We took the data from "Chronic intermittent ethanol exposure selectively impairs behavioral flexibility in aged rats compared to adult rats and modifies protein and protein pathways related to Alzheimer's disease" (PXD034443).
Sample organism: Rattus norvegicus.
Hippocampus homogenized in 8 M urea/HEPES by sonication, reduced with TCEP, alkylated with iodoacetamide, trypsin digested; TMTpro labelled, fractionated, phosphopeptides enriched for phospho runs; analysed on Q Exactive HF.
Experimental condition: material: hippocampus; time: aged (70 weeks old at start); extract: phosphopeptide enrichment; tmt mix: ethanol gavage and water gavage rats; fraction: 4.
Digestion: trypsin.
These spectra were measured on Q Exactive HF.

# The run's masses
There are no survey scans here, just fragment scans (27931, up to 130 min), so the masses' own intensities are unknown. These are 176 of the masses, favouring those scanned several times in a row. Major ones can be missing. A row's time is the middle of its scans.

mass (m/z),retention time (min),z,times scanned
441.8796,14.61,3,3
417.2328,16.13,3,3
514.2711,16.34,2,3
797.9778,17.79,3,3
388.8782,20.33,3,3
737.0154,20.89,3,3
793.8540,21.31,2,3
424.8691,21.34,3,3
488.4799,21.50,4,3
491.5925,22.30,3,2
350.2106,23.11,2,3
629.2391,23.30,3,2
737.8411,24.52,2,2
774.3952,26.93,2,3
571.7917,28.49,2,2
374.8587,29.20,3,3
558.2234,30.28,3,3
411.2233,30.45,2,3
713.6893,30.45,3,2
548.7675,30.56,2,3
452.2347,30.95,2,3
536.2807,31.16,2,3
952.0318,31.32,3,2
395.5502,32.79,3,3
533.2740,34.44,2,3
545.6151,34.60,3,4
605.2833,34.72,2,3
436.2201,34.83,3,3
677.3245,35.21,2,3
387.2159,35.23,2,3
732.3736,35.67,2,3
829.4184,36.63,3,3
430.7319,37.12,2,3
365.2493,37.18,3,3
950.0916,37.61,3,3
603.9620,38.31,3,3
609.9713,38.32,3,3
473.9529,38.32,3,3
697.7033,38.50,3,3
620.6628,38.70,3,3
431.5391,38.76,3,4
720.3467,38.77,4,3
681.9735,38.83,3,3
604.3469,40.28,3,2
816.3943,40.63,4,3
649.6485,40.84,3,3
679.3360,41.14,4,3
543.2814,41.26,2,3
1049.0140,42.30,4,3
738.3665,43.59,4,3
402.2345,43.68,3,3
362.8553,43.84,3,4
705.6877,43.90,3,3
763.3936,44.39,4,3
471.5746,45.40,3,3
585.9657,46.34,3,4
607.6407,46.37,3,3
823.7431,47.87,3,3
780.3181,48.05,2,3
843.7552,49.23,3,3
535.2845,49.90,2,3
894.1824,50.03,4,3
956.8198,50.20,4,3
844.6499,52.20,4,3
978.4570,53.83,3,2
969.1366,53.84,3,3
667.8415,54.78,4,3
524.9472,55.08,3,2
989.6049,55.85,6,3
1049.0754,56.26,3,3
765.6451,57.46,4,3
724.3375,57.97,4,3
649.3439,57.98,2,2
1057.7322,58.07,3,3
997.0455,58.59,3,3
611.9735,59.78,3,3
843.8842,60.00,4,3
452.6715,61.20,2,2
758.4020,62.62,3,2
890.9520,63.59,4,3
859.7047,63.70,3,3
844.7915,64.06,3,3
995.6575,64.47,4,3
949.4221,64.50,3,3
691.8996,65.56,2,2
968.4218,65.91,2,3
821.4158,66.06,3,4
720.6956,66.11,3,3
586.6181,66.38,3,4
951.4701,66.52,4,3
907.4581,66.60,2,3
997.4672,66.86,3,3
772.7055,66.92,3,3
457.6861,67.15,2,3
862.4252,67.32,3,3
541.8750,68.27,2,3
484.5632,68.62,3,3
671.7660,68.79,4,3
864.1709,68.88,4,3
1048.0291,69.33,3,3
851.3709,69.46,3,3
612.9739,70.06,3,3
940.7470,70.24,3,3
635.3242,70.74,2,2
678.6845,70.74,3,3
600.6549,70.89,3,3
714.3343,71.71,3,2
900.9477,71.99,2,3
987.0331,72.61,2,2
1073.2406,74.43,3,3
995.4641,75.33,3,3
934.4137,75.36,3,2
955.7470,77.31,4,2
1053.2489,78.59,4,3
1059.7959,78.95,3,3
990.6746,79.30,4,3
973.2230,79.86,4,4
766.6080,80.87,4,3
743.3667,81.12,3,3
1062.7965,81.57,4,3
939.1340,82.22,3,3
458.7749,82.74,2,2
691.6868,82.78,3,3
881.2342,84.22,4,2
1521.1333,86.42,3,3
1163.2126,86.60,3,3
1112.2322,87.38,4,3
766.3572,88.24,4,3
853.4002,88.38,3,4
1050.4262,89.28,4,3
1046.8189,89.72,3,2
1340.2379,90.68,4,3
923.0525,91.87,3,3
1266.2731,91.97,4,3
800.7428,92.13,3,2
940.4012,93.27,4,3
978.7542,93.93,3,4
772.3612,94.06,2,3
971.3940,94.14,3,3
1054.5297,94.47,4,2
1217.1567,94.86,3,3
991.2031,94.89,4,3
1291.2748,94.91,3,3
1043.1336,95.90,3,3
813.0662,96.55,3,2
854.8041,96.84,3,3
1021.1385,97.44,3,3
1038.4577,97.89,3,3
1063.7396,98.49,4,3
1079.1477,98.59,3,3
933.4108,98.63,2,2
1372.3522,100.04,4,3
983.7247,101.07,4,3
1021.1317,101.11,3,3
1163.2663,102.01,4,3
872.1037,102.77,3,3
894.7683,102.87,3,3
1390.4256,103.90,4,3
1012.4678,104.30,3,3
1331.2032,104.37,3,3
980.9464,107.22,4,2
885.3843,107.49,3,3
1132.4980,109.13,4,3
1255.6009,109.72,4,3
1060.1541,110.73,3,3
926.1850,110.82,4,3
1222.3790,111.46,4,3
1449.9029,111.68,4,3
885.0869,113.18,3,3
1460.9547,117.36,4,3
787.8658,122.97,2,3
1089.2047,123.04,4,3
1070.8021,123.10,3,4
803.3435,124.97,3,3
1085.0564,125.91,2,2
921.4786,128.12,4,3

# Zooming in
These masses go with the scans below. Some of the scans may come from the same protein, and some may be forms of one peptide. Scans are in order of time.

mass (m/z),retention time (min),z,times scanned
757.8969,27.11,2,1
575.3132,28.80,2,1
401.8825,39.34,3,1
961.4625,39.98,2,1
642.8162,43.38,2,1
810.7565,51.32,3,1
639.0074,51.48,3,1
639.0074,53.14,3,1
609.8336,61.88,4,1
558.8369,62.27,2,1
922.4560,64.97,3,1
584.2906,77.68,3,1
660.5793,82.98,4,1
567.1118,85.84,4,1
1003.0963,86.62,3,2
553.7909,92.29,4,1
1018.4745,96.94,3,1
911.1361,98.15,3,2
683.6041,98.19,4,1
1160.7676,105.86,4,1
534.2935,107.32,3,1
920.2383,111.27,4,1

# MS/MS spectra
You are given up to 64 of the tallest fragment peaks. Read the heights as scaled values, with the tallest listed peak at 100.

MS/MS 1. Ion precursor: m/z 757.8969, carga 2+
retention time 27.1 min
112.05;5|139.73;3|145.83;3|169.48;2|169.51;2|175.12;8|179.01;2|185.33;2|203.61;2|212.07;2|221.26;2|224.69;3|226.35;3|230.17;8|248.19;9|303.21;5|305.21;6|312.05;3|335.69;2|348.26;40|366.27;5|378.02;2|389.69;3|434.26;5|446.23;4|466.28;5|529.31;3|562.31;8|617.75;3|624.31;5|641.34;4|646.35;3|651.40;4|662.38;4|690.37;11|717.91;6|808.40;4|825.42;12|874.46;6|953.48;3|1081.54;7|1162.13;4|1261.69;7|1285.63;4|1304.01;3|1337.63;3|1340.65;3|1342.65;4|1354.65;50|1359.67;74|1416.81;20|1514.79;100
Interpreted peaks: 1514.79 -> precursor | 825.42 -> y9 | 690.37 -> b3 | 175.12 -> y1 | 562.31 -> b2 | 1081.54 -> y11 | 874.46 -> b5 | 305.21 -> intact tag | 434.26 -> b1 | 624.31 -> y7-NH3 | 662.38 -> a3 | 641.34 -> y7 | 808.40 -> y9-NH3 | 953.48 -> y10
Possible sequences:
1. [TMTpro]-EQQPSPGPAGSR | probable, 90%
Source protein: Phosphoinositide phospholipase C (Plch2, A0A8I6GE85)

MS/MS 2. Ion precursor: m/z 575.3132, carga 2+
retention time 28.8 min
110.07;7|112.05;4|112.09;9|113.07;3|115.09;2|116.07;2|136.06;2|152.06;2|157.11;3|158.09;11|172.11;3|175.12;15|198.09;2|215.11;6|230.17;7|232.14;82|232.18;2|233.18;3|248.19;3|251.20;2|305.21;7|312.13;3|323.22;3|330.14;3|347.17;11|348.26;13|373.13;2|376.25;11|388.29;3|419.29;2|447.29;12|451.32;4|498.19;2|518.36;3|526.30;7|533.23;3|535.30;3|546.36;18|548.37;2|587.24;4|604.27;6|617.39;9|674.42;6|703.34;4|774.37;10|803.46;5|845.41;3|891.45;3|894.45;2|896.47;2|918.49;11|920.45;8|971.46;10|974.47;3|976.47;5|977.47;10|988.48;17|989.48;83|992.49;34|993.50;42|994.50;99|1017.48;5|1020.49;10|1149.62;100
Interpreted peaks: 1149.62 -> precursor | 232.14 -> y2 | 546.36 -> b3 | 175.12 -> y1 | 348.26 -> a1 | 447.29 -> b2 | 376.25 -> b1 | 158.09 -> y1-NH3 | 347.17 -> y3 | 918.49 -> b7 | 774.37 -> y8 | 617.39 -> b4 | 112.09 -> imm R-NH3 | 305.21 -> intact tag | 215.11 -> y2-NH3 | 674.42 -> b5 | 604.27 -> y6 | 803.46 -> b6 | 703.34 -> y7 | 587.24 -> y6-NH3 | 330.14 -> y3-NH3 | 157.11 -> y1-H2O | 518.36 -> a3 | 533.23 -> y5 | 373.13 -> int(AGED) | 419.29 -> a2
Possible sequences:
1. [TMTpro]-AAVAGEDGR | secure, 99%
Source protein: Heterogeneous nuclear ribonucleoprotein C (Hnrnpc, G3V9R8)

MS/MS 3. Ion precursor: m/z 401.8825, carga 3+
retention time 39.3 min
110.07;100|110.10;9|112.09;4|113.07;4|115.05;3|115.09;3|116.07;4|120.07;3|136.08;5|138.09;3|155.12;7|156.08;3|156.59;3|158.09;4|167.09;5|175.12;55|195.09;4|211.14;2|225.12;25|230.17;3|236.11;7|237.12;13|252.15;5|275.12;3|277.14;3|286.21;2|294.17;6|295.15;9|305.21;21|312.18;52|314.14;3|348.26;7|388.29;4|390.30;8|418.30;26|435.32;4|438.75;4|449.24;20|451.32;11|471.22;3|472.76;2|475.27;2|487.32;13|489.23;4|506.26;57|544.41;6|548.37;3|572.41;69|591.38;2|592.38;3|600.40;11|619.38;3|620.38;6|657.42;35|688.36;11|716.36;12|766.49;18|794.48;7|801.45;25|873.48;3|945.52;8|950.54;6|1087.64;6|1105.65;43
Interpreted peaks: 110.07 -> imm H | 506.26 -> y4 | 175.12 -> y1 | 312.18 -> y2 | 657.42 -> b4-H3PO4 | 418.30 -> b1 | 225.12 -> y3^2 | 305.21 -> intact tag | 449.24 -> y3 | 487.32 -> b2-H3PO4 | 600.40 -> b3-H3PO4 | 688.36 -> y6-H3PO4 | 295.15 -> y2-NH3 | 390.30 -> a1 | 794.48 -> b5-H3PO4 | 294.17 -> y2-H2O | 167.09 -> int(GH-CO) | 489.23 -> y4-NH3 | 195.09 -> int(GH) | 158.09 -> y1-NH3 | 112.09 -> imm R-NH3 | 156.59 -> y2^2 | 275.12 -> int(HH)
Possible sequences:
1. [TMTpro]-LS[Phospho]LGHHR | secure, 99%
Source protein: von Willebrand factor A domain containing 5B2 (Vwa5b2, D4A7U5)

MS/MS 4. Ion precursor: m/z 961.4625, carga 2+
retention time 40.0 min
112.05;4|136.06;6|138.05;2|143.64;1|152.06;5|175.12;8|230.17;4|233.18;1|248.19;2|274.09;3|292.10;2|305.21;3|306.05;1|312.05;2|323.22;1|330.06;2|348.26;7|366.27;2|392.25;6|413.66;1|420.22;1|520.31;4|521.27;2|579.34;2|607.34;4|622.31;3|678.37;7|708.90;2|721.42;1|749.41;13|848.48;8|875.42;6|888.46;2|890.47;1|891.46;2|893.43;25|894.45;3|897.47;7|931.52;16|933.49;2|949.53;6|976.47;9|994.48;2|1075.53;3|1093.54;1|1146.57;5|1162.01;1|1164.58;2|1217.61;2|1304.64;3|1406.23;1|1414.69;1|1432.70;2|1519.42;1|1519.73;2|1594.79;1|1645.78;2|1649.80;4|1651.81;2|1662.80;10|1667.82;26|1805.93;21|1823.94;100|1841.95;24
Interpreted peaks: 893.43 -> y9 | 931.52 -> b7-H3PO4 | 749.41 -> b5 | 976.47 -> y10-H3PO4 | 175.12 -> y1 | 848.48 -> b6 | 678.37 -> b4 | 392.25 -> b1 | 875.42 -> y9-H2O | 1146.57 -> y12-H3PO4 | 520.31 -> b2 | 607.34 -> b3 | 622.31 -> y6 | 1304.64 -> y14-H3PO4 | 1075.53 -> y11-H3PO4 | 305.21 -> intact tag | 521.27 -> y5 | 579.34 -> a3 | 1217.61 -> y13-H3PO4 | 1432.70 -> y15-H3PO4 | 721.42 -> a5 | 420.22 -> y4
Possible sequences:
1. [TMTpro]-SQSAAVT[Phospho]PSSTTSSAR | favoured, 65%
2. [TMTpro]-SQSAAVTPS[Phospho]STTSSAR | outside chance, 20%
3. [TMTpro]-SQSAAVTPSS[Phospho]TTSSAR | outside chance, 15%
Source protein: Proteasomal ubiquitin receptor ADRM1 (Adrm1, Q9JMB5)

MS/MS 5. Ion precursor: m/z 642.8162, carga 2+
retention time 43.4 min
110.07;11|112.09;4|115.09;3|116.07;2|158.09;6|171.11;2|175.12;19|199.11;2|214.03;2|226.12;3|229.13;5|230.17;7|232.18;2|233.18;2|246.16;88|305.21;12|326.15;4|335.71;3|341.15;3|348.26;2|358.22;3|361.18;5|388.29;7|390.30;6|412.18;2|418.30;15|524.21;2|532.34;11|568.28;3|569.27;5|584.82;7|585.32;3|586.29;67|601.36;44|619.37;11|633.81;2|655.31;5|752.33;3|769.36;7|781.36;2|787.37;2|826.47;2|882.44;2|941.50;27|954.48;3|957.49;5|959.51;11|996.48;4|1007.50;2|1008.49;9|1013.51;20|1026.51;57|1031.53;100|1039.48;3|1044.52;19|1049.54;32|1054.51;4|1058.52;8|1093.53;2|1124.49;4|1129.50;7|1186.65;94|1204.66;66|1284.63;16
Interpreted peaks: 246.16 -> y2 | 586.29 -> y5 | 601.36 -> b3-H3PO4 | 941.50 -> b6-H3PO4 | 175.12 -> y1 | 1284.63 -> precursor | 418.30 -> b1 | 305.21 -> intact tag | 532.34 -> b2 | 769.36 -> y7-H3PO4 | 158.09 -> y1-NH3 | 390.30 -> a1 | 361.18 -> y3 | 229.13 -> y2-NH3 | 569.27 -> y5-NH3 | 655.31 -> y6-H3PO4 | 112.09 -> imm R-NH3 | 568.28 -> y5-H2O | 341.15 -> int(PQD) | 1039.48 -> b6 | 826.47 -> b5-H3PO4 | 633.81 -> precursor-H2O^2 | 412.18 -> int(PQDA)
Possible sequences:
1. [TMTpro]-LNS[Phospho]PQDAR | secure, 99%
Source protein: L antigen family member 3 (Ctag2l2, M0R3X9)

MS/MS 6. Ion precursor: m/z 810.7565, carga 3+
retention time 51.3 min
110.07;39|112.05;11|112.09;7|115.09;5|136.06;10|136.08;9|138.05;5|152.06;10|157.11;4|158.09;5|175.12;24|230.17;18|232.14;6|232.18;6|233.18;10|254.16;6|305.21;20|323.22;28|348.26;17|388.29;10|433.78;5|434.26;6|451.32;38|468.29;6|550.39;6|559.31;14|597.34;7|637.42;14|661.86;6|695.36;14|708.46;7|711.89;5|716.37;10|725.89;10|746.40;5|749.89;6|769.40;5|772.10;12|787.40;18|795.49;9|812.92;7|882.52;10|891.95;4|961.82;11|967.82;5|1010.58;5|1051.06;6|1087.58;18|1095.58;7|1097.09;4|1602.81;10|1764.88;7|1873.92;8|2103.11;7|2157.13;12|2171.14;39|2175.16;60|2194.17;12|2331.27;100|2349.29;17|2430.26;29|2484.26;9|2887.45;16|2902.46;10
Interpreted peaks: 451.32 -> y1 | 2430.26 -> precursor | 305.21 -> intact tag | 637.42 -> y3 | 725.89 -> b7-H3PO4^2 | 882.52 -> y6 | 795.49 -> y5 | 597.34 -> b5-H3PO4^2 | 812.92 -> b9-H3PO4^2 | 708.46 -> y4 | 550.39 -> y2 | 434.26 -> b1 | 468.29 -> b3-H3PO4^2 | 661.86 -> b6-H3PO4^2 | 1010.58 -> y7 | 769.40 -> b8-H3PO4^2 | 433.78 -> b2^2 | 891.95 -> b11-H3PO4^2
Possible sequences:
1. [TMTpro]-EK[TMTpro]S[Phospho]EEEQSSASVK[TMTpro] | secure, 99%
Source protein: Heterogeneous nuclear ribonucleoprotein C (Hnrnpc, G3V9R8)

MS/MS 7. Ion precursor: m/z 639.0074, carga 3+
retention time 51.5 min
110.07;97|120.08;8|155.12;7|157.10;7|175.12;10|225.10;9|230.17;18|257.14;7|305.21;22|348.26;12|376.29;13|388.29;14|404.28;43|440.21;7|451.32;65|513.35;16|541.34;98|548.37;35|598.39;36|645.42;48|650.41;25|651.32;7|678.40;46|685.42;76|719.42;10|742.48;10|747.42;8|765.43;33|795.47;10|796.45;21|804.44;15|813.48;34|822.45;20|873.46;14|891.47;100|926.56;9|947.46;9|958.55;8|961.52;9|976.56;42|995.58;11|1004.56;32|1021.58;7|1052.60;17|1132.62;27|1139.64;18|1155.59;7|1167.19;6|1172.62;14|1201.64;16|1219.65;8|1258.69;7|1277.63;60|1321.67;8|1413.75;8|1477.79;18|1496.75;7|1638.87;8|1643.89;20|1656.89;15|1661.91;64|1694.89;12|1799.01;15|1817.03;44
Interpreted peaks: 891.47 -> b6-H3PO4 | 541.34 -> b2 | 110.07 -> imm H | 685.42 -> y3 | 451.32 -> y1 | 678.40 -> b3 | 404.28 -> b1 | 598.39 -> y2 | 813.48 -> y4 | 765.43 -> b4 | 1004.56 -> b7-H3PO4 | 1132.62 -> b8-H3PO4 | 650.41 -> a3 | 305.21 -> intact tag | 796.45 -> y4-NH3 | 822.45 -> b5 | 1139.64 -> y8-H3PO4 | 1052.60 -> y7-H3PO4 | 513.35 -> a2 | 804.44 -> b5-H2O | 376.29 -> a1 | 995.58 -> y6-H3PO4 | 795.47 -> y4-H2O | 926.56 -> y5 | 225.10 -> int(HS) | 747.42 -> b4-H2O | 1413.75 -> y10-H3PO4 | 1219.65 -> b9-H3PO4 | 120.08 -> imm F
Possible sequences:
1. [TMTpro]-VHHSGS[Phospho]IQSFK[TMTpro] | secure, 99%
Source protein: Anoctamin (Ano3, F1M0A0)

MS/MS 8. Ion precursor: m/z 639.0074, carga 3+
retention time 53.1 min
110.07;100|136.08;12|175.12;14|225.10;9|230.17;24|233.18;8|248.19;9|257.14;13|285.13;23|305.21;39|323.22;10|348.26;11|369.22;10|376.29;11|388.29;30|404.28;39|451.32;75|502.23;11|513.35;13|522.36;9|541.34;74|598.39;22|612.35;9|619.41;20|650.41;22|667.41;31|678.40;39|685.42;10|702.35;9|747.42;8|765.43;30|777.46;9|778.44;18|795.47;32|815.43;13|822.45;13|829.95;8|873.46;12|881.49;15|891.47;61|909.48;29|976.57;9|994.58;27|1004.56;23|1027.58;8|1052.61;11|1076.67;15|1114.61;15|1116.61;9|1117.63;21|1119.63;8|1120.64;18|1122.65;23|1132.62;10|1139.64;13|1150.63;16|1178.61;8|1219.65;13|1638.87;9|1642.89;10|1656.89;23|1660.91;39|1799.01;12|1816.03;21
Same precursor as scan 7, but 2 min later. A modification may sit on another residue here, which would move the fragments between the two sites. Shared peaks include that scan's b1, b2, b3, b4, b5, y1 and y2.
Interpreted peaks: 110.07 -> imm H | 451.32 -> y1 | 541.34 -> b2 | 891.47 -> b6-H2O | 678.40 -> b3 | 305.21 -> intact tag | 404.28 -> b1 | 795.47 -> y4-H3PO4 | 667.41 -> y3-H3PO4 | 765.43 -> b4 | 909.48 -> b6 | 1004.56 -> b7-H2O | 598.39 -> y2 | 650.41 -> a3 | 1150.63 -> b8 | 881.49 -> a6 | 1219.65 -> b9-H3PO4 | 513.35 -> a2 | 1139.64 -> y8-H3PO4 | 822.45 -> b5 | 1052.61 -> y7-H3PO4 | 376.29 -> a1 | 1132.62 -> b8-H2O | 225.10 -> int(HS) | 747.42 -> b4-H2O
Possible sequences:
1. [TMTpro]-VHHSGSIQS[Phospho]FK[TMTpro] | probable, 90%
2. [TMTpro]-VHHSGS[Phospho]IQSFK[TMTpro] | outside chance, 10%
Source protein: Anoctamin (Ano3, F1M0A0)

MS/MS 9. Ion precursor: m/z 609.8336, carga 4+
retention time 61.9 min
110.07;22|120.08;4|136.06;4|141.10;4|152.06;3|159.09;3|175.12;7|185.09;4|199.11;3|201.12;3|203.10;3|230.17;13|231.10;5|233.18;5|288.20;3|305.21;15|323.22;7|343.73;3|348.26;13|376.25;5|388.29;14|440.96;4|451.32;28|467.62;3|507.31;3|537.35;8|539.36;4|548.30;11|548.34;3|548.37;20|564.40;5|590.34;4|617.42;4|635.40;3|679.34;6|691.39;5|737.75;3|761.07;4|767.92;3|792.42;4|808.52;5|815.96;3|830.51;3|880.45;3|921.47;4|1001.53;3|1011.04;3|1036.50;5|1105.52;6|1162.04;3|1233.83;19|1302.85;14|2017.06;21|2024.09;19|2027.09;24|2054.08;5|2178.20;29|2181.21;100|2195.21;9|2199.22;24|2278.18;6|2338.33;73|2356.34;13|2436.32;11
Interpreted peaks: 451.32 -> y1 | 548.37 -> y2 | 1233.83 -> y5 | 305.21 -> intact tag | 1302.85 -> y6-H3PO4 | 348.26 -> a1 | 2436.32 -> precursor | 548.30 -> b3 | 679.34 -> b4 | 1105.52 -> b8-H3PO4 | 376.25 -> b1 | 1036.50 -> b7 | 921.47 -> b6 | 792.42 -> b5 | 617.42 -> y5^2 | 830.51 -> y9-H3PO4^2 | 467.62 -> y6^3
Possible sequences:
1. [TMTpro]-AGDMLEDS[Phospho]PK[TMTpro]RPK[TMTpro] | secure, 99%
Source protein: Hepatoma-derived growth factor (Hdgf, Q8VHK7)

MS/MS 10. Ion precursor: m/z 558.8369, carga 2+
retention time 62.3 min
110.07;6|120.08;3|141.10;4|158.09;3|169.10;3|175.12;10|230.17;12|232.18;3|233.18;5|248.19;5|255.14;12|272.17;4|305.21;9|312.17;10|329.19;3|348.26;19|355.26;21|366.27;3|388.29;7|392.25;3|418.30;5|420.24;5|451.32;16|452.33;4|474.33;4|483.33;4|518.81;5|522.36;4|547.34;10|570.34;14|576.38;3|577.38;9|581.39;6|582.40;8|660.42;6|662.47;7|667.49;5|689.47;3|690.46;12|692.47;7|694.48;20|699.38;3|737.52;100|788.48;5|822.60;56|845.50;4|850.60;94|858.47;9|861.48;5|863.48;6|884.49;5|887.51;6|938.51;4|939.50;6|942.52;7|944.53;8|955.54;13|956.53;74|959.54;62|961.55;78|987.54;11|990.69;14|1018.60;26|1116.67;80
Interpreted peaks: 1116.67 -> precursor | 570.34 -> y5 | 255.14 -> y2-NH3 | 547.34 -> b2 | 175.12 -> y1 | 312.17 -> y3-NH3 | 305.21 -> intact tag | 660.42 -> b3 | 788.48 -> b4 | 418.30 -> b1 | 272.17 -> y2 | 845.50 -> b5 | 329.19 -> y3 | 158.09 -> y1-NH3 | 699.38 -> y6
Possible sequences:
1. [TMTpro]-LELQGPR | uncertain, 45%
2. [TMTpro]-LEIQGPR | uncertain, 45%
Source protein: Nucleolin (Ncl, P13383)

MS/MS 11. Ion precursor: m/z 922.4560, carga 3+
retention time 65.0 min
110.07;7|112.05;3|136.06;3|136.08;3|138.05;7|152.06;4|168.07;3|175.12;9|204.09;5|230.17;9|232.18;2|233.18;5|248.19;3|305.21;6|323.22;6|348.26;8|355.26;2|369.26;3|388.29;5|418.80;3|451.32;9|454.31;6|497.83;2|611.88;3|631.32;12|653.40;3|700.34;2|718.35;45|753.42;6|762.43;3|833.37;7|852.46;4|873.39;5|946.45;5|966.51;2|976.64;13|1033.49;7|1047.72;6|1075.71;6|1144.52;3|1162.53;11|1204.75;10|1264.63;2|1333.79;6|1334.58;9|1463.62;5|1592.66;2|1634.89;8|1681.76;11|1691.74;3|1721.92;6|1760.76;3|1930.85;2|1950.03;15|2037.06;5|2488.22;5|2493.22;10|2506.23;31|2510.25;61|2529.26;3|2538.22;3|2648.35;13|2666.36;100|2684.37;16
Interpreted peaks: 718.35 -> y7 | 1950.03 -> b13-H3PO4 | 976.64 -> b4-H3PO4 | 631.32 -> y6 | 1162.53 -> y11 | 1204.75 -> b6-H3PO4 | 1334.58 -> y13 | 175.12 -> y1 | 1634.89 -> b10-H3PO4 | 1033.49 -> y10 | 833.37 -> y8 | 305.21 -> intact tag | 1075.71 -> b5-H3PO4 | 753.42 -> b9-H3PO4^2 | 1721.92 -> b11-H3PO4 | 454.31 -> b3^2 | 1333.79 -> b7-H3PO4 | 1463.62 -> y14 | 946.45 -> y9 | 2037.06 -> b14-H3PO4 | 1144.52 -> y11-H2O | 418.80 -> b2^2 | 1760.76 -> y17-H3PO4 | 369.26 -> b1^2 | 1691.74 -> y16 | 700.34 -> y7-H2O | 1592.66 -> y15 | 1930.85 -> y19-H3PO4
Possible sequences:
1. [TMTpro]-K[TMTpro]VAS[Phospho]VEEGDESLDSPGSQSR | secure, 99%
Source protein: Phosphoinositide phospholipase C (Plch2, A0A8I6GE85)

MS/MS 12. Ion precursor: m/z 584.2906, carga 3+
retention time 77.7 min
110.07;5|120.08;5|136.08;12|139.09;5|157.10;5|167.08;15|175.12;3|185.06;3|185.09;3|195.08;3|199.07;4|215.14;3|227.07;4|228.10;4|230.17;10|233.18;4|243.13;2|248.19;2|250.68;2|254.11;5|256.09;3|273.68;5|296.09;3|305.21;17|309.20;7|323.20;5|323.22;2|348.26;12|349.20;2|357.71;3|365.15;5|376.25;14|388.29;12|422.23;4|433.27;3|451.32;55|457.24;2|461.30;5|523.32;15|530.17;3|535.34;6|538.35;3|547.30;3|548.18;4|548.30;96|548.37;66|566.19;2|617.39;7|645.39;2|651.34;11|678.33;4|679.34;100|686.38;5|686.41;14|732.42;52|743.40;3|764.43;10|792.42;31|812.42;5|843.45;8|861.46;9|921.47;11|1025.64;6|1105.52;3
Against scan 9, this peptide measures about 685.46 Da lighter. Recurring here: that scan's b1, b3, b4, b5, b6, y1 and y2.
Interpreted peaks: 679.34 -> b4 | 548.30 -> b3 | 548.37 -> y2 | 451.32 -> y1 | 732.42 -> y4-H3PO4 | 792.42 -> b5 | 305.21 -> intact tag | 376.25 -> b1 | 348.26 -> a1 | 651.34 -> a4 | 921.47 -> b6 | 764.43 -> a5 | 861.46 -> y5-H3PO4 | 617.39 -> y3-H3PO4 | 309.20 -> y3-H3PO4^2 | 433.27 -> b2 | 215.14 -> int(LE-CO) | 1105.52 -> b8-H3PO4 | 243.13 -> int(LE)
Possible sequences:
1. [TMTpro]-AGDMLEDS[Phospho]PK[TMTpro] | secure, 99%
Source protein: Hepatoma-derived growth factor (Hdgf, Q8VHK7)

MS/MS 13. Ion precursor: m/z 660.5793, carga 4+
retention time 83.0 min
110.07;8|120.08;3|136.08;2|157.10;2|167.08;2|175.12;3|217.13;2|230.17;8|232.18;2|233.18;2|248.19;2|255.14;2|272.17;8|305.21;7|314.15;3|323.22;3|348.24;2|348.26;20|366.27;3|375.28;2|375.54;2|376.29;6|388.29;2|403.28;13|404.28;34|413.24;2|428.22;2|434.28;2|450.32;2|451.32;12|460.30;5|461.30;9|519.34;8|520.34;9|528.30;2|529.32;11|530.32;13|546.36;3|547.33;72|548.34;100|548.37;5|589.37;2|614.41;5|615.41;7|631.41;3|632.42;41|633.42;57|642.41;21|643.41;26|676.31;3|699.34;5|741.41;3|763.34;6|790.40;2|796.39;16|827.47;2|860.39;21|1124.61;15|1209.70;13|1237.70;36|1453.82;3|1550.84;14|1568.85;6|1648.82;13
Interpreted peaks: 1237.70 -> b8-H3PO4 | 860.39 -> y7 | 796.39 -> y7-CH4SO | 1124.61 -> b7-H3PO4 | 1648.82 -> b11-H2O | 272.17 -> y2 | 110.07 -> imm H | 305.21 -> intact tag | 1568.85 -> b11-H3PO4 | 763.34 -> y6 | 699.34 -> y6-CH4SO | 175.12 -> y1 | 120.08 -> imm F | 676.31 -> y5 | 741.41 -> b10-H3PO4^2 | 528.30 -> b6^2 | 790.40 -> b10^2 | 255.14 -> y2-NH3
Possible sequences:
1. [TMTpro]-ELTNRHS[Phospho]LPFSLPSQM[Oxidation]EPR | probable, 95%
Source protein: E3 ubiquitin-protein ligase CBL (Cbl, A0A8I6G3R2)

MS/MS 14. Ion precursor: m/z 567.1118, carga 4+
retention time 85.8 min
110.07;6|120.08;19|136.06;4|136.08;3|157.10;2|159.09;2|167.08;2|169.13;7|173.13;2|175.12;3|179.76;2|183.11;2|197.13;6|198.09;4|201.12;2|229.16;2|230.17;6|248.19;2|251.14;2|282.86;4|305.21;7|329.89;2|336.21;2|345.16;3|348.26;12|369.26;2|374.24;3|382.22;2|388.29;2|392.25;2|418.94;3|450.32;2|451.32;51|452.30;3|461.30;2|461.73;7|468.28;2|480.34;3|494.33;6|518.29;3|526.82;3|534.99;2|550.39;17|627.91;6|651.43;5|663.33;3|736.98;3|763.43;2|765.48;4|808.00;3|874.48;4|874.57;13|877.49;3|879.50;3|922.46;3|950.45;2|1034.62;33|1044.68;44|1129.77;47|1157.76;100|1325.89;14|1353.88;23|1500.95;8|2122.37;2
Interpreted peaks: 1157.76 -> b5 | 451.32 -> y1 | 1129.77 -> a5 | 1044.68 -> b4 | 1353.88 -> b7 | 120.08 -> imm F | 550.39 -> y2 | 1325.89 -> a7 | 874.57 -> b2 | 1500.95 -> b8 | 169.13 -> int(PV-CO) | 305.21 -> intact tag | 627.91 -> b6^2 | 494.33 -> b3^2 | 110.07 -> imm H | 197.13 -> int(PV) | 651.43 -> y3 | 765.48 -> y4 | 418.94 -> b6^3 | 374.24 -> y4-H2O^2 | 808.00 -> b9^2 | 173.13 -> int(TV-CO) | 369.26 -> b1^2 | 329.89 -> b3^3 | 201.12 -> int(TV) | 183.11 -> int(TV-H2O)
Possible sequences:
1. [TMTpro]-K[TMTpro]HLGLPVFNTVK[TMTpro] | secure, 99%
Source protein: Succinate--CoA ligase [ADP/GDP-forming] subunit alpha, mitochondrial (Suclg1, P13086)

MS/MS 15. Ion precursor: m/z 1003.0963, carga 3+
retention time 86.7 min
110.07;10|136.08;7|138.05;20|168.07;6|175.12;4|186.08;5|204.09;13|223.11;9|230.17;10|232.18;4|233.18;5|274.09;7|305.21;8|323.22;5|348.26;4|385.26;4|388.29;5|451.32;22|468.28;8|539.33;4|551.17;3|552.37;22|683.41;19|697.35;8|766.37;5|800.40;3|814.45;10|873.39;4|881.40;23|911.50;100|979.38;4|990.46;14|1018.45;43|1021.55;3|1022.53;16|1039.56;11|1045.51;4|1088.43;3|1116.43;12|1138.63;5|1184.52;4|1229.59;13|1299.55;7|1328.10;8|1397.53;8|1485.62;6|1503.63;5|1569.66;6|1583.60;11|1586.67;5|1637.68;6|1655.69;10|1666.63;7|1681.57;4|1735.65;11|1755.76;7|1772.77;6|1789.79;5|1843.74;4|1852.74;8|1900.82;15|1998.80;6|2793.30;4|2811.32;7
Interpreted peaks: 911.50 -> y5 | 1018.45 -> b7-H3PO4 | 881.40 -> b6-H3PO4 | 451.32 -> y1 | 552.37 -> y2 | 683.41 -> y3 | 1022.53 -> y6-NH3 | 1116.43 -> b7 | 1039.56 -> y6 | 1583.60 -> b12-H3PO4 | 814.45 -> y4 | 110.07 -> imm H | 468.28 -> b1 | 697.35 -> b4 | 305.21 -> intact tag | 1397.53 -> b10-H3PO4 | 136.08 -> imm Y | 1998.80 -> b16-H3PO4 | 766.37 -> b5-H3PO4 | 1138.63 -> y7 | 1681.57 -> b12 | 979.38 -> b6 | 1088.43 -> a7 | 1021.55 -> y6-H2O
Possible sequences:
1. [TMTpro]-YGGDS[Phospho]DHPS[Phospho]DGETSVQPMMTK[TMTpro] | probable, 85%
2. [TMTpro]-YGGDS[Phospho]DHPSDGETS[Phospho]VQPMMTK[TMTpro] | outside chance, 10%
Source protein: Microprocessor complex subunit DGCR8 (Dgcr8, A6JSH6)

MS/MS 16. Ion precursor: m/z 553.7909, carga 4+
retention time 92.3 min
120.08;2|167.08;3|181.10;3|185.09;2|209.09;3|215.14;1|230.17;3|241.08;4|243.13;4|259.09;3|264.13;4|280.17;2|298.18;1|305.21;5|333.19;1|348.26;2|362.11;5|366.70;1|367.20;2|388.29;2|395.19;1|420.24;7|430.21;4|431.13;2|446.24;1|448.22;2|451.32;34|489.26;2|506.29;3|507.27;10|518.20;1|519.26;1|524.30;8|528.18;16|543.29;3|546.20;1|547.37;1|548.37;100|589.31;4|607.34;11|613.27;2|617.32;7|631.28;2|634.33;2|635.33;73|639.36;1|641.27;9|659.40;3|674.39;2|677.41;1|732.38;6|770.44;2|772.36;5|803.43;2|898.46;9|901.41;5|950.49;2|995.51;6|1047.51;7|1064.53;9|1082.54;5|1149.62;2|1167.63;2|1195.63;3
Interpreted peaks: 548.37 -> y2 | 635.33 -> b3 | 451.32 -> y1 | 607.34 -> a3 | 507.27 -> b2 | 898.46 -> b6-H3PO4 | 420.24 -> b1 | 617.32 -> b3-H2O | 732.38 -> b4 | 995.51 -> b7-H3PO4 | 305.21 -> intact tag | 1082.54 -> b8-H3PO4 | 362.11 -> int(PPS[Phospho]) | 241.08 -> int(EE-H2O) | 243.13 -> int(LE) | 659.40 -> y3-H2O | 259.09 -> int(EE) | 167.08 -> int(PS-H2O) | 1195.63 -> b9-H3PO4 | 489.26 -> b2-H2O | 185.09 -> int(PS) | 280.17 -> int(PSL-H2O) | 546.20 -> int(PPS[Phospho]PS) | 215.14 -> int(LE-CO) | 677.41 -> y3 | 298.18 -> int(PSL)
Possible sequences:
1. [TMTpro]-DSQPPS[Phospho]PSLLEEPK[TMTpro] | probable, 95%
2. [TMTpro]-DSQPPSPS[Phospho]LLEEPK[TMTpro] | outside chance, 5%
Source protein: Capping protein inhibiting regulator of actin dynamics (Cracd, A0ABK0LCY4)

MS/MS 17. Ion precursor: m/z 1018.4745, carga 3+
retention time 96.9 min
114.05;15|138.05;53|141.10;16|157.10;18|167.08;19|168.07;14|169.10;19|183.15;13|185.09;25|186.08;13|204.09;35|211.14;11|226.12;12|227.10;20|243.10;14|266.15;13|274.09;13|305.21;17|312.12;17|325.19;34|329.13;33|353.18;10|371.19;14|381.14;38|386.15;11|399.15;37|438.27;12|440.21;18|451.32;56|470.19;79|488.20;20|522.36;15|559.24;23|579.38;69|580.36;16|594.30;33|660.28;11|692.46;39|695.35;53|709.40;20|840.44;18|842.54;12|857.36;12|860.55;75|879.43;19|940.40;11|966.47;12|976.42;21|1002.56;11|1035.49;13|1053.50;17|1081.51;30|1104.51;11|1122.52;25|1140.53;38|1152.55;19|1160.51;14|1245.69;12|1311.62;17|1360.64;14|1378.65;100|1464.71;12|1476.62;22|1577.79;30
Interpreted peaks: 1378.65 -> y10-H3PO4 | 451.32 -> y1 | 695.35 -> b4 | 1140.53 -> b9 | 325.19 -> int(PLN) | 594.30 -> b3 | 1081.51 -> y7-H3PO4 | 1577.79 -> b13 | 1122.52 -> b9-H2O | 1476.62 -> y10 | 709.40 -> y3 | 1152.55 -> y8-H3PO4 | 879.43 -> b6 | 840.44 -> y4 | 1053.50 -> b8 | 305.21 -> intact tag | 580.36 -> y2 | 1035.49 -> b8-H2O | 966.47 -> b7 | 1464.71 -> b12 | 438.27 -> int(PLNL)
Possible sequences:
1. [TMTpro]-SSDTPSSSSPLNLPEAGS[Phospho]DMEEK[TMTpro] | secure, 99%
Source protein: Capping protein inhibiting regulator of actin dynamics (Cracd, A0ABK0LCY4)

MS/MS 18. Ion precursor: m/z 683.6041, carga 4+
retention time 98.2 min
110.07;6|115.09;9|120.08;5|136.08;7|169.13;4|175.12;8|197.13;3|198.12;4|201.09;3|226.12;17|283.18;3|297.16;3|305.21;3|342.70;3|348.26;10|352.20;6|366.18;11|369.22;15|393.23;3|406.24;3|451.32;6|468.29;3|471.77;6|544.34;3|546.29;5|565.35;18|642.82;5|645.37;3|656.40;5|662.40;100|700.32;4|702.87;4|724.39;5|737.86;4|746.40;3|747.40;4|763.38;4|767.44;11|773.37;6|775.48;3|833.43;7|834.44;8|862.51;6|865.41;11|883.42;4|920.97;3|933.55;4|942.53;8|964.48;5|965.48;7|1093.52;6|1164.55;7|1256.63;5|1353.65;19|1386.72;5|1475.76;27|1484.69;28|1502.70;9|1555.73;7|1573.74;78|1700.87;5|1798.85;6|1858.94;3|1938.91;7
Interpreted peaks: 662.40 -> y6 | 1573.74 -> b11 | 1484.69 -> b10-H2O | 1475.76 -> b11-H3PO4 | 1353.65 -> b9-H2O | 565.35 -> y5 | 226.12 -> int(PQ) | 369.22 -> y3 | 1502.70 -> b10 | 942.53 -> b6-H3PO4 | 175.12 -> y1 | 1555.73 -> b11-H2O | 1938.91 -> b15-H2O | 1164.55 -> y21^2 | 471.77 -> b6-H3PO4^2 | 352.20 -> y3-NH3 | 862.51 -> y8 | 1798.85 -> b13 | 642.82 -> b8^2 | 1700.87 -> b13-H3PO4 | 120.08 -> imm F | 724.39 -> y14^2 | 702.87 -> b10-H3PO4^2 | 169.13 -> int(PV-CO) | 198.12 -> int(PQ-CO) | 933.55 -> y9 | 775.48 -> y7 | 1858.94 -> b15-H3PO4 | 468.29 -> y4 | 305.21 -> intact tag | 283.18 -> y5^2 | 197.13 -> int(PV) | 645.37 -> y6-NH3 | 297.16 -> int(APQ)
Possible sequences:
1. [TMTpro]-VERPSS[Phospho]PFSMAPQASLPPVPPR | probable, 85%
2. [TMTpro]-VERPS[Phospho]SPFSMAPQASLPPVPPR | outside chance, 15%
Source protein: E3 ubiquitin-protein ligase CBL (Cbl, A0A8I6G3R2)

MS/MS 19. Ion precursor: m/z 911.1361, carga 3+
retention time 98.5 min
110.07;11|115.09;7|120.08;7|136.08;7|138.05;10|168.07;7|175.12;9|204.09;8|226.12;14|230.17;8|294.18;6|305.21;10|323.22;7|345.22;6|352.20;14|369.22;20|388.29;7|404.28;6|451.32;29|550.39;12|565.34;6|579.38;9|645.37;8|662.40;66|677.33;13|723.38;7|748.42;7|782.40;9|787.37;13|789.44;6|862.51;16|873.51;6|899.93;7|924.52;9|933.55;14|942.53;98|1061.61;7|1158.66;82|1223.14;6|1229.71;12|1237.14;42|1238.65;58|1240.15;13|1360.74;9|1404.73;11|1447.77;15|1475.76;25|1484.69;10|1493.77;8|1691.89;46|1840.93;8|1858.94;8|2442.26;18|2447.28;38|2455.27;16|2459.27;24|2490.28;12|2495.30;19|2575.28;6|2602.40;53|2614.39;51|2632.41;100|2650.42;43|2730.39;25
Same neutral mass as scan 18, at another charge and at about the same time. Recurring here: that scan's y1, y3, y5, y6, y8 and y9.
Interpreted peaks: 942.53 -> b6-H3PO4 | 1158.66 -> y11 | 662.40 -> y6 | 1691.89 -> y16 | 1475.76 -> b11-H3PO4 | 369.22 -> y3 | 862.51 -> y8 | 1447.77 -> y14 | 933.55 -> y9 | 352.20 -> y3-NH3 | 226.12 -> int(PQ) | 787.37 -> b11^2 | 677.33 -> b9-H2O^2 | 1404.73 -> b10-H3PO4 | 1484.69 -> b10-H2O | 305.21 -> intact tag | 175.12 -> y1 | 1360.74 -> y13 | 645.37 -> y6-NH3 | 1858.94 -> b15-H3PO4 | 1061.61 -> y10 | 899.93 -> b13^2 | 120.08 -> imm F | 404.28 -> b1 | 294.18 -> int(PPV) | 873.51 -> b5 | 345.22 -> b3^2 | 565.34 -> y5
Possible sequences:
1. [TMTpro]-VERPSS[Phospho]PFSMAPQASLPPVPPR | secure, 98%
Source protein: E3 ubiquitin-protein ligase CBL (Cbl, A0A8I6G3R2)

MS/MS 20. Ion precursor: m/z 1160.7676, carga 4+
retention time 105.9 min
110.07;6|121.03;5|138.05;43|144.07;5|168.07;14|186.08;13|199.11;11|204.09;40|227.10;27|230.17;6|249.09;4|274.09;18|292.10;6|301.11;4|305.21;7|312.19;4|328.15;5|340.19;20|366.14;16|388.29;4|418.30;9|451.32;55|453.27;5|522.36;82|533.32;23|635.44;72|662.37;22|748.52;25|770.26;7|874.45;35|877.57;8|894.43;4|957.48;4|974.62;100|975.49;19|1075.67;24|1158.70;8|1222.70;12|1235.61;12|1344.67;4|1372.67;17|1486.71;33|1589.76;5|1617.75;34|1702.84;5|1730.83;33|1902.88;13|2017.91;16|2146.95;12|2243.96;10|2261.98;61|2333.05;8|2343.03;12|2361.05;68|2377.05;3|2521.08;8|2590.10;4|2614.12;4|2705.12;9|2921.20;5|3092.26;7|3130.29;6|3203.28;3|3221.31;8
Interpreted peaks: 974.62 -> y6 | 522.36 -> y2 | 635.44 -> y3 | 2361.05 -> b18 | 2261.98 -> b17 | 451.32 -> y1 | 874.45 -> b5 | 1617.75 -> b11 | 1486.71 -> b10 | 1730.83 -> b12 | 227.10 -> int(EP) | 748.52 -> y4 | 1075.67 -> y7 | 533.32 -> b2 | 662.37 -> b3 | 340.19 -> int(PEI) | 975.49 -> b6 | 1372.67 -> b9 | 2017.91 -> b15 | 1902.88 -> b14 | 1235.61 -> b8 | 2343.03 -> b18-H2O | 2146.95 -> b16 | 1222.70 -> y8 | 199.11 -> int(TP) | 2243.96 -> b17-H2O | 2705.12 -> b21-H3PO4 | 418.30 -> b1 | 877.57 -> y5 | 2333.05 -> a18 | 3221.31 -> b26-H3PO4 | 2521.08 -> b19 | 1158.70 -> y8-CH4SO | 305.21 -> intact tag | 3092.26 -> b25-H3PO4 | 110.07 -> imm H | 2921.20 -> b23-H3PO4 | 1702.84 -> a12 | 328.15 -> int(TPE) | 453.27 -> int(PEIL) | 1589.76 -> a11 | 301.11 -> int(EGN) | 249.09 -> int(M[Oxidation]T) | 2590.10 -> b20-H3PO4 | 894.43 -> b13^2 | 1344.67 -> a9 | 957.48 -> b6-H2O
Possible sequences:
1. [TMTpro]-IDEPDTPYHNMIGDDEDVC[Carbamidomethyl]S[Phospho]DSEGNEVM[Oxidation]TPEILAK[TMTpro] | favoured, 75%
2. [TMTpro]-IDEPDTPYHNMIGDDEDVC[Carbamidomethyl]SDS[Phospho]EGNEVM[Oxidation]TPEILAK[TMTpro] | outside chance, 20%
Source protein: Protein phosphatase inhibitor 2 (Ppp1r2, P50411)

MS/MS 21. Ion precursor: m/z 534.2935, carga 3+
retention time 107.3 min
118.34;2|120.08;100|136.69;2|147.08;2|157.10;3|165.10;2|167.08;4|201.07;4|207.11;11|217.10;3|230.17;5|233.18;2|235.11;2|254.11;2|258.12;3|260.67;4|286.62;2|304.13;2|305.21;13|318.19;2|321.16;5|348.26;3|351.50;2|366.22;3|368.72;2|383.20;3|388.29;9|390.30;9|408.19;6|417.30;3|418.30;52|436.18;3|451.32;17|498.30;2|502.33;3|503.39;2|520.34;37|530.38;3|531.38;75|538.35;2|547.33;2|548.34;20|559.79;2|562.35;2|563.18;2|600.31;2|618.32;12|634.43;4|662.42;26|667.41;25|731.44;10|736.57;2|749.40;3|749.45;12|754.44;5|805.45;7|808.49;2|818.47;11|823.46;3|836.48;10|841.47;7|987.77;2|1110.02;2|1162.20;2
Interpreted peaks: 120.08 -> imm F | 531.38 -> b2 | 418.30 -> b1 | 520.34 -> y2-H3PO4 | 662.42 -> b3 | 667.41 -> y3-H3PO4 | 451.32 -> y1 | 305.21 -> intact tag | 618.32 -> y2 | 749.45 -> b4 | 207.11 -> int(SF-CO) | 818.47 -> b5-H2O | 836.48 -> b5 | 731.44 -> b4-H2O | 390.30 -> a1 | 841.47 -> y5-H3PO4 | 754.44 -> y4-H3PO4 | 260.67 -> y2-H3PO4^2 | 634.43 -> a3 | 383.20 -> y3^2 | 217.10 -> int(SF-H2O) | 503.39 -> a2 | 600.31 -> y2-H2O | 808.49 -> a5 | 235.11 -> int(SF)
Possible sequences:
1. [TMTpro]-LLMSSFS[Phospho]K[TMTpro] | secure, 99%
Source protein: Phosphoinositide phospholipase C (Plch2, A0A8I6GE85)

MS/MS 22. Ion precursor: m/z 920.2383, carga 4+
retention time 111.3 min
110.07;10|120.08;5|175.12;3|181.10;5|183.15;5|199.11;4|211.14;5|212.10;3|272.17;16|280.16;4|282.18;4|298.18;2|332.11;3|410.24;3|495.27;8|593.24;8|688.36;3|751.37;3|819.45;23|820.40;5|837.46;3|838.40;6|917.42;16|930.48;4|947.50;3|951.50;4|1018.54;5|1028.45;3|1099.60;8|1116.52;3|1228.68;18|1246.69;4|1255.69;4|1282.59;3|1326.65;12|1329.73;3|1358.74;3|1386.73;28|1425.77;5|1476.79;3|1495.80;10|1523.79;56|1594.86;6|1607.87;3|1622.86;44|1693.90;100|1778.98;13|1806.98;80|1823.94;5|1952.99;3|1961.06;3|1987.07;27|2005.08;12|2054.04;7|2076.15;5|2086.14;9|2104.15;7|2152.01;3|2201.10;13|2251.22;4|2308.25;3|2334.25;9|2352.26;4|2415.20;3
Interpreted peaks: 1693.90 -> b13 | 1806.98 -> b14 | 1523.79 -> b11 | 1622.86 -> b12 | 1386.73 -> b10 | 1987.07 -> b16-H2O | 819.45 -> y8-H3PO4 | 1228.68 -> y12-H3PO4 | 917.42 -> y8 | 272.17 -> y2 | 1778.98 -> a14 | 2005.08 -> b16 | 1326.65 -> y12 | 110.07 -> imm H | 1495.80 -> a11 | 2334.25 -> b19-H2O | 2086.14 -> b17-H2O | 1099.60 -> b7 | 495.27 -> y5-H3PO4 | 593.24 -> y5 | 2104.15 -> b17 | 1594.86 -> a12 | 183.15 -> int(LP-CO) | 1018.54 -> y10-H3PO4 | 211.14 -> int(LP) | 181.10 -> int(PT-H2O) | 2076.15 -> a17 | 120.08 -> imm F | 2352.26 -> b19 | 280.16 -> int(LPS-H2O) | 2251.22 -> b18 | 282.18 -> int(ALP) | 1255.69 -> b9 | 199.11 -> int(PT) | 1116.52 -> y10 | 1329.73 -> y13-H3PO4 | 410.24 -> int(PLAQ) | 947.50 -> y9-H3PO4 | 212.10 -> int(PN) | 1358.74 -> a10 | 175.12 -> y1 | 1028.45 -> y9-NH3 | 1476.79 -> y14-H3PO4 | 298.18 -> int(LPS)
Possible sequences:
1. [TMTpro]-ELPSRPDGVMHVALPTVFTPLAQPNLPGS[Phospho]PR | secure, 99%
Source protein: von Willebrand factor A domain containing 5B2 (Vwa5b2, D4A7U5)

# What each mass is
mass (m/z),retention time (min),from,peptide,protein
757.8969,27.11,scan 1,[TMTpro]-EQQPSPGPAGSR,Plch2
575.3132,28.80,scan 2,[TMTpro]-AAVAGEDGR,Hnrnpc
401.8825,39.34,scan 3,[TMTpro]-LS[Phospho]LGHHR,Vwa5b2
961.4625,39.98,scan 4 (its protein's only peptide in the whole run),[TMTpro]-SQSAAVT[Phospho]PSSTTSSAR (site uncertain),Adrm1 (rests on one peptide)
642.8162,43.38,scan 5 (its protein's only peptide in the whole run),[TMTpro]-LNS[Phospho]PQDAR,Ctag2l2 (rests on one peptide)
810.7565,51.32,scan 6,[TMTpro]-EK[TMTpro]S[Phospho]EEEQSSASVK[TMTpro],Hnrnpc
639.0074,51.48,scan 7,[TMTpro]-VHHSGS[Phospho]IQSFK[TMTpro],Ano3
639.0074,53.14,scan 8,[TMTpro]-VHHSGSIQS[Phospho]FK[TMTpro] (site uncertain),Ano3
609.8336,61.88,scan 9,[TMTpro]-AGDMLEDS[Phospho]PK[TMTpro]RPK[TMTpro],Hdgf
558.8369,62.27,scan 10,[TMTpro]-LELQGPR (I or L uncertain),Ncl
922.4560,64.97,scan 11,[TMTpro]-K[TMTpro]VAS[Phospho]VEEGDESLDSPGSQSR,Plch2
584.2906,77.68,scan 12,[TMTpro]-AGDMLEDS[Phospho]PK[TMTpro],Hdgf
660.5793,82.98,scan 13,[TMTpro]-ELTNRHS[Phospho]LPFSLPSQM[Oxidation]EPR,Cbl
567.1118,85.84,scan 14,[TMTpro]-K[TMTpro]HLGLPVFNTVK[TMTpro],Suclg1
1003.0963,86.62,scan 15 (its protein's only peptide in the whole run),[TMTpro]-YGGDS[Phospho]DHPS[Phospho]DGETSVQPMMTK[TMTpro] (site uncertain),Dgcr8 (rests on one peptide)
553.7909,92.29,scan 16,[TMTpro]-DSQPPS[Phospho]PSLLEEPK[TMTpro] (site uncertain),Cracd
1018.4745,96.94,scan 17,[TMTpro]-SSDTPSSSSPLNLPEAGS[Phospho]DMEEK[TMTpro],Cracd
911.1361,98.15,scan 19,[TMTpro]-VERPSS[Phospho]PFSMAPQASLPPVPPR,Cbl
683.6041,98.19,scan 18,[TMTpro]-VERPSS[Phospho]PFSMAPQASLPPVPPR (site uncertain),Cbl
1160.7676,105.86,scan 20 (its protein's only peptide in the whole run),[TMTpro]-IDEPDTPYHNMIGDDEDVC[Carbamidomethyl]S[Phospho]DSEGNEVM[Oxidation]TPEILAK[TMTpro] (site uncertain),Ppp1r2 (rests on one peptide)
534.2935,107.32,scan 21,[TMTpro]-LLMSSFS[Phospho]K[TMTpro],Plch2
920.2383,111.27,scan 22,[TMTpro]-ELPSRPDGVMHVALPTVFTPLAQPNLPGS[Phospho]PR,Vwa5b2

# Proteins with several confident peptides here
- Scans 1, 11 and 21: 3 peptides of Phosphoinositide phospholipase C (Plch2, A0A8I6GE85). These scans cover residues 661-668, 678-697 and 1126-1137 of its 1243 residues.
- Scans 2 and 6: 2 peptides of Heterogeneous nuclear ribonucleoprotein C (Hnrnpc, G3V9R8). These scans cover residues 65-73 and 224-236 of its 298 residues.
- Scans 3 and 22: 2 peptides of von Willebrand factor A domain containing 5B2 (Vwa5b2, D4A7U5). These scans cover residues 139-169 and 1035-1041 of its 1248 residues.
- Scans 9 and 12: 2 peptides of Hepatoma-derived growth factor (Hdgf, Q8VHK7). These scans cover residues 158-170 of its 237 residues.
- Scans 13, 18 and 19: 2 peptides of E3 ubiquitin-protein ligase CBL (Cbl, A0A8I6G3R2). These scans cover residues 477-498 and 612-630 of its 914 residues.
- Scans 16 and 17: 2 peptides of Capping protein inhibiting regulator of actin dynamics (Cracd, A0ABK0LCY4). These scans cover residues 102-124 and 1116-1129 of its 1336 residues.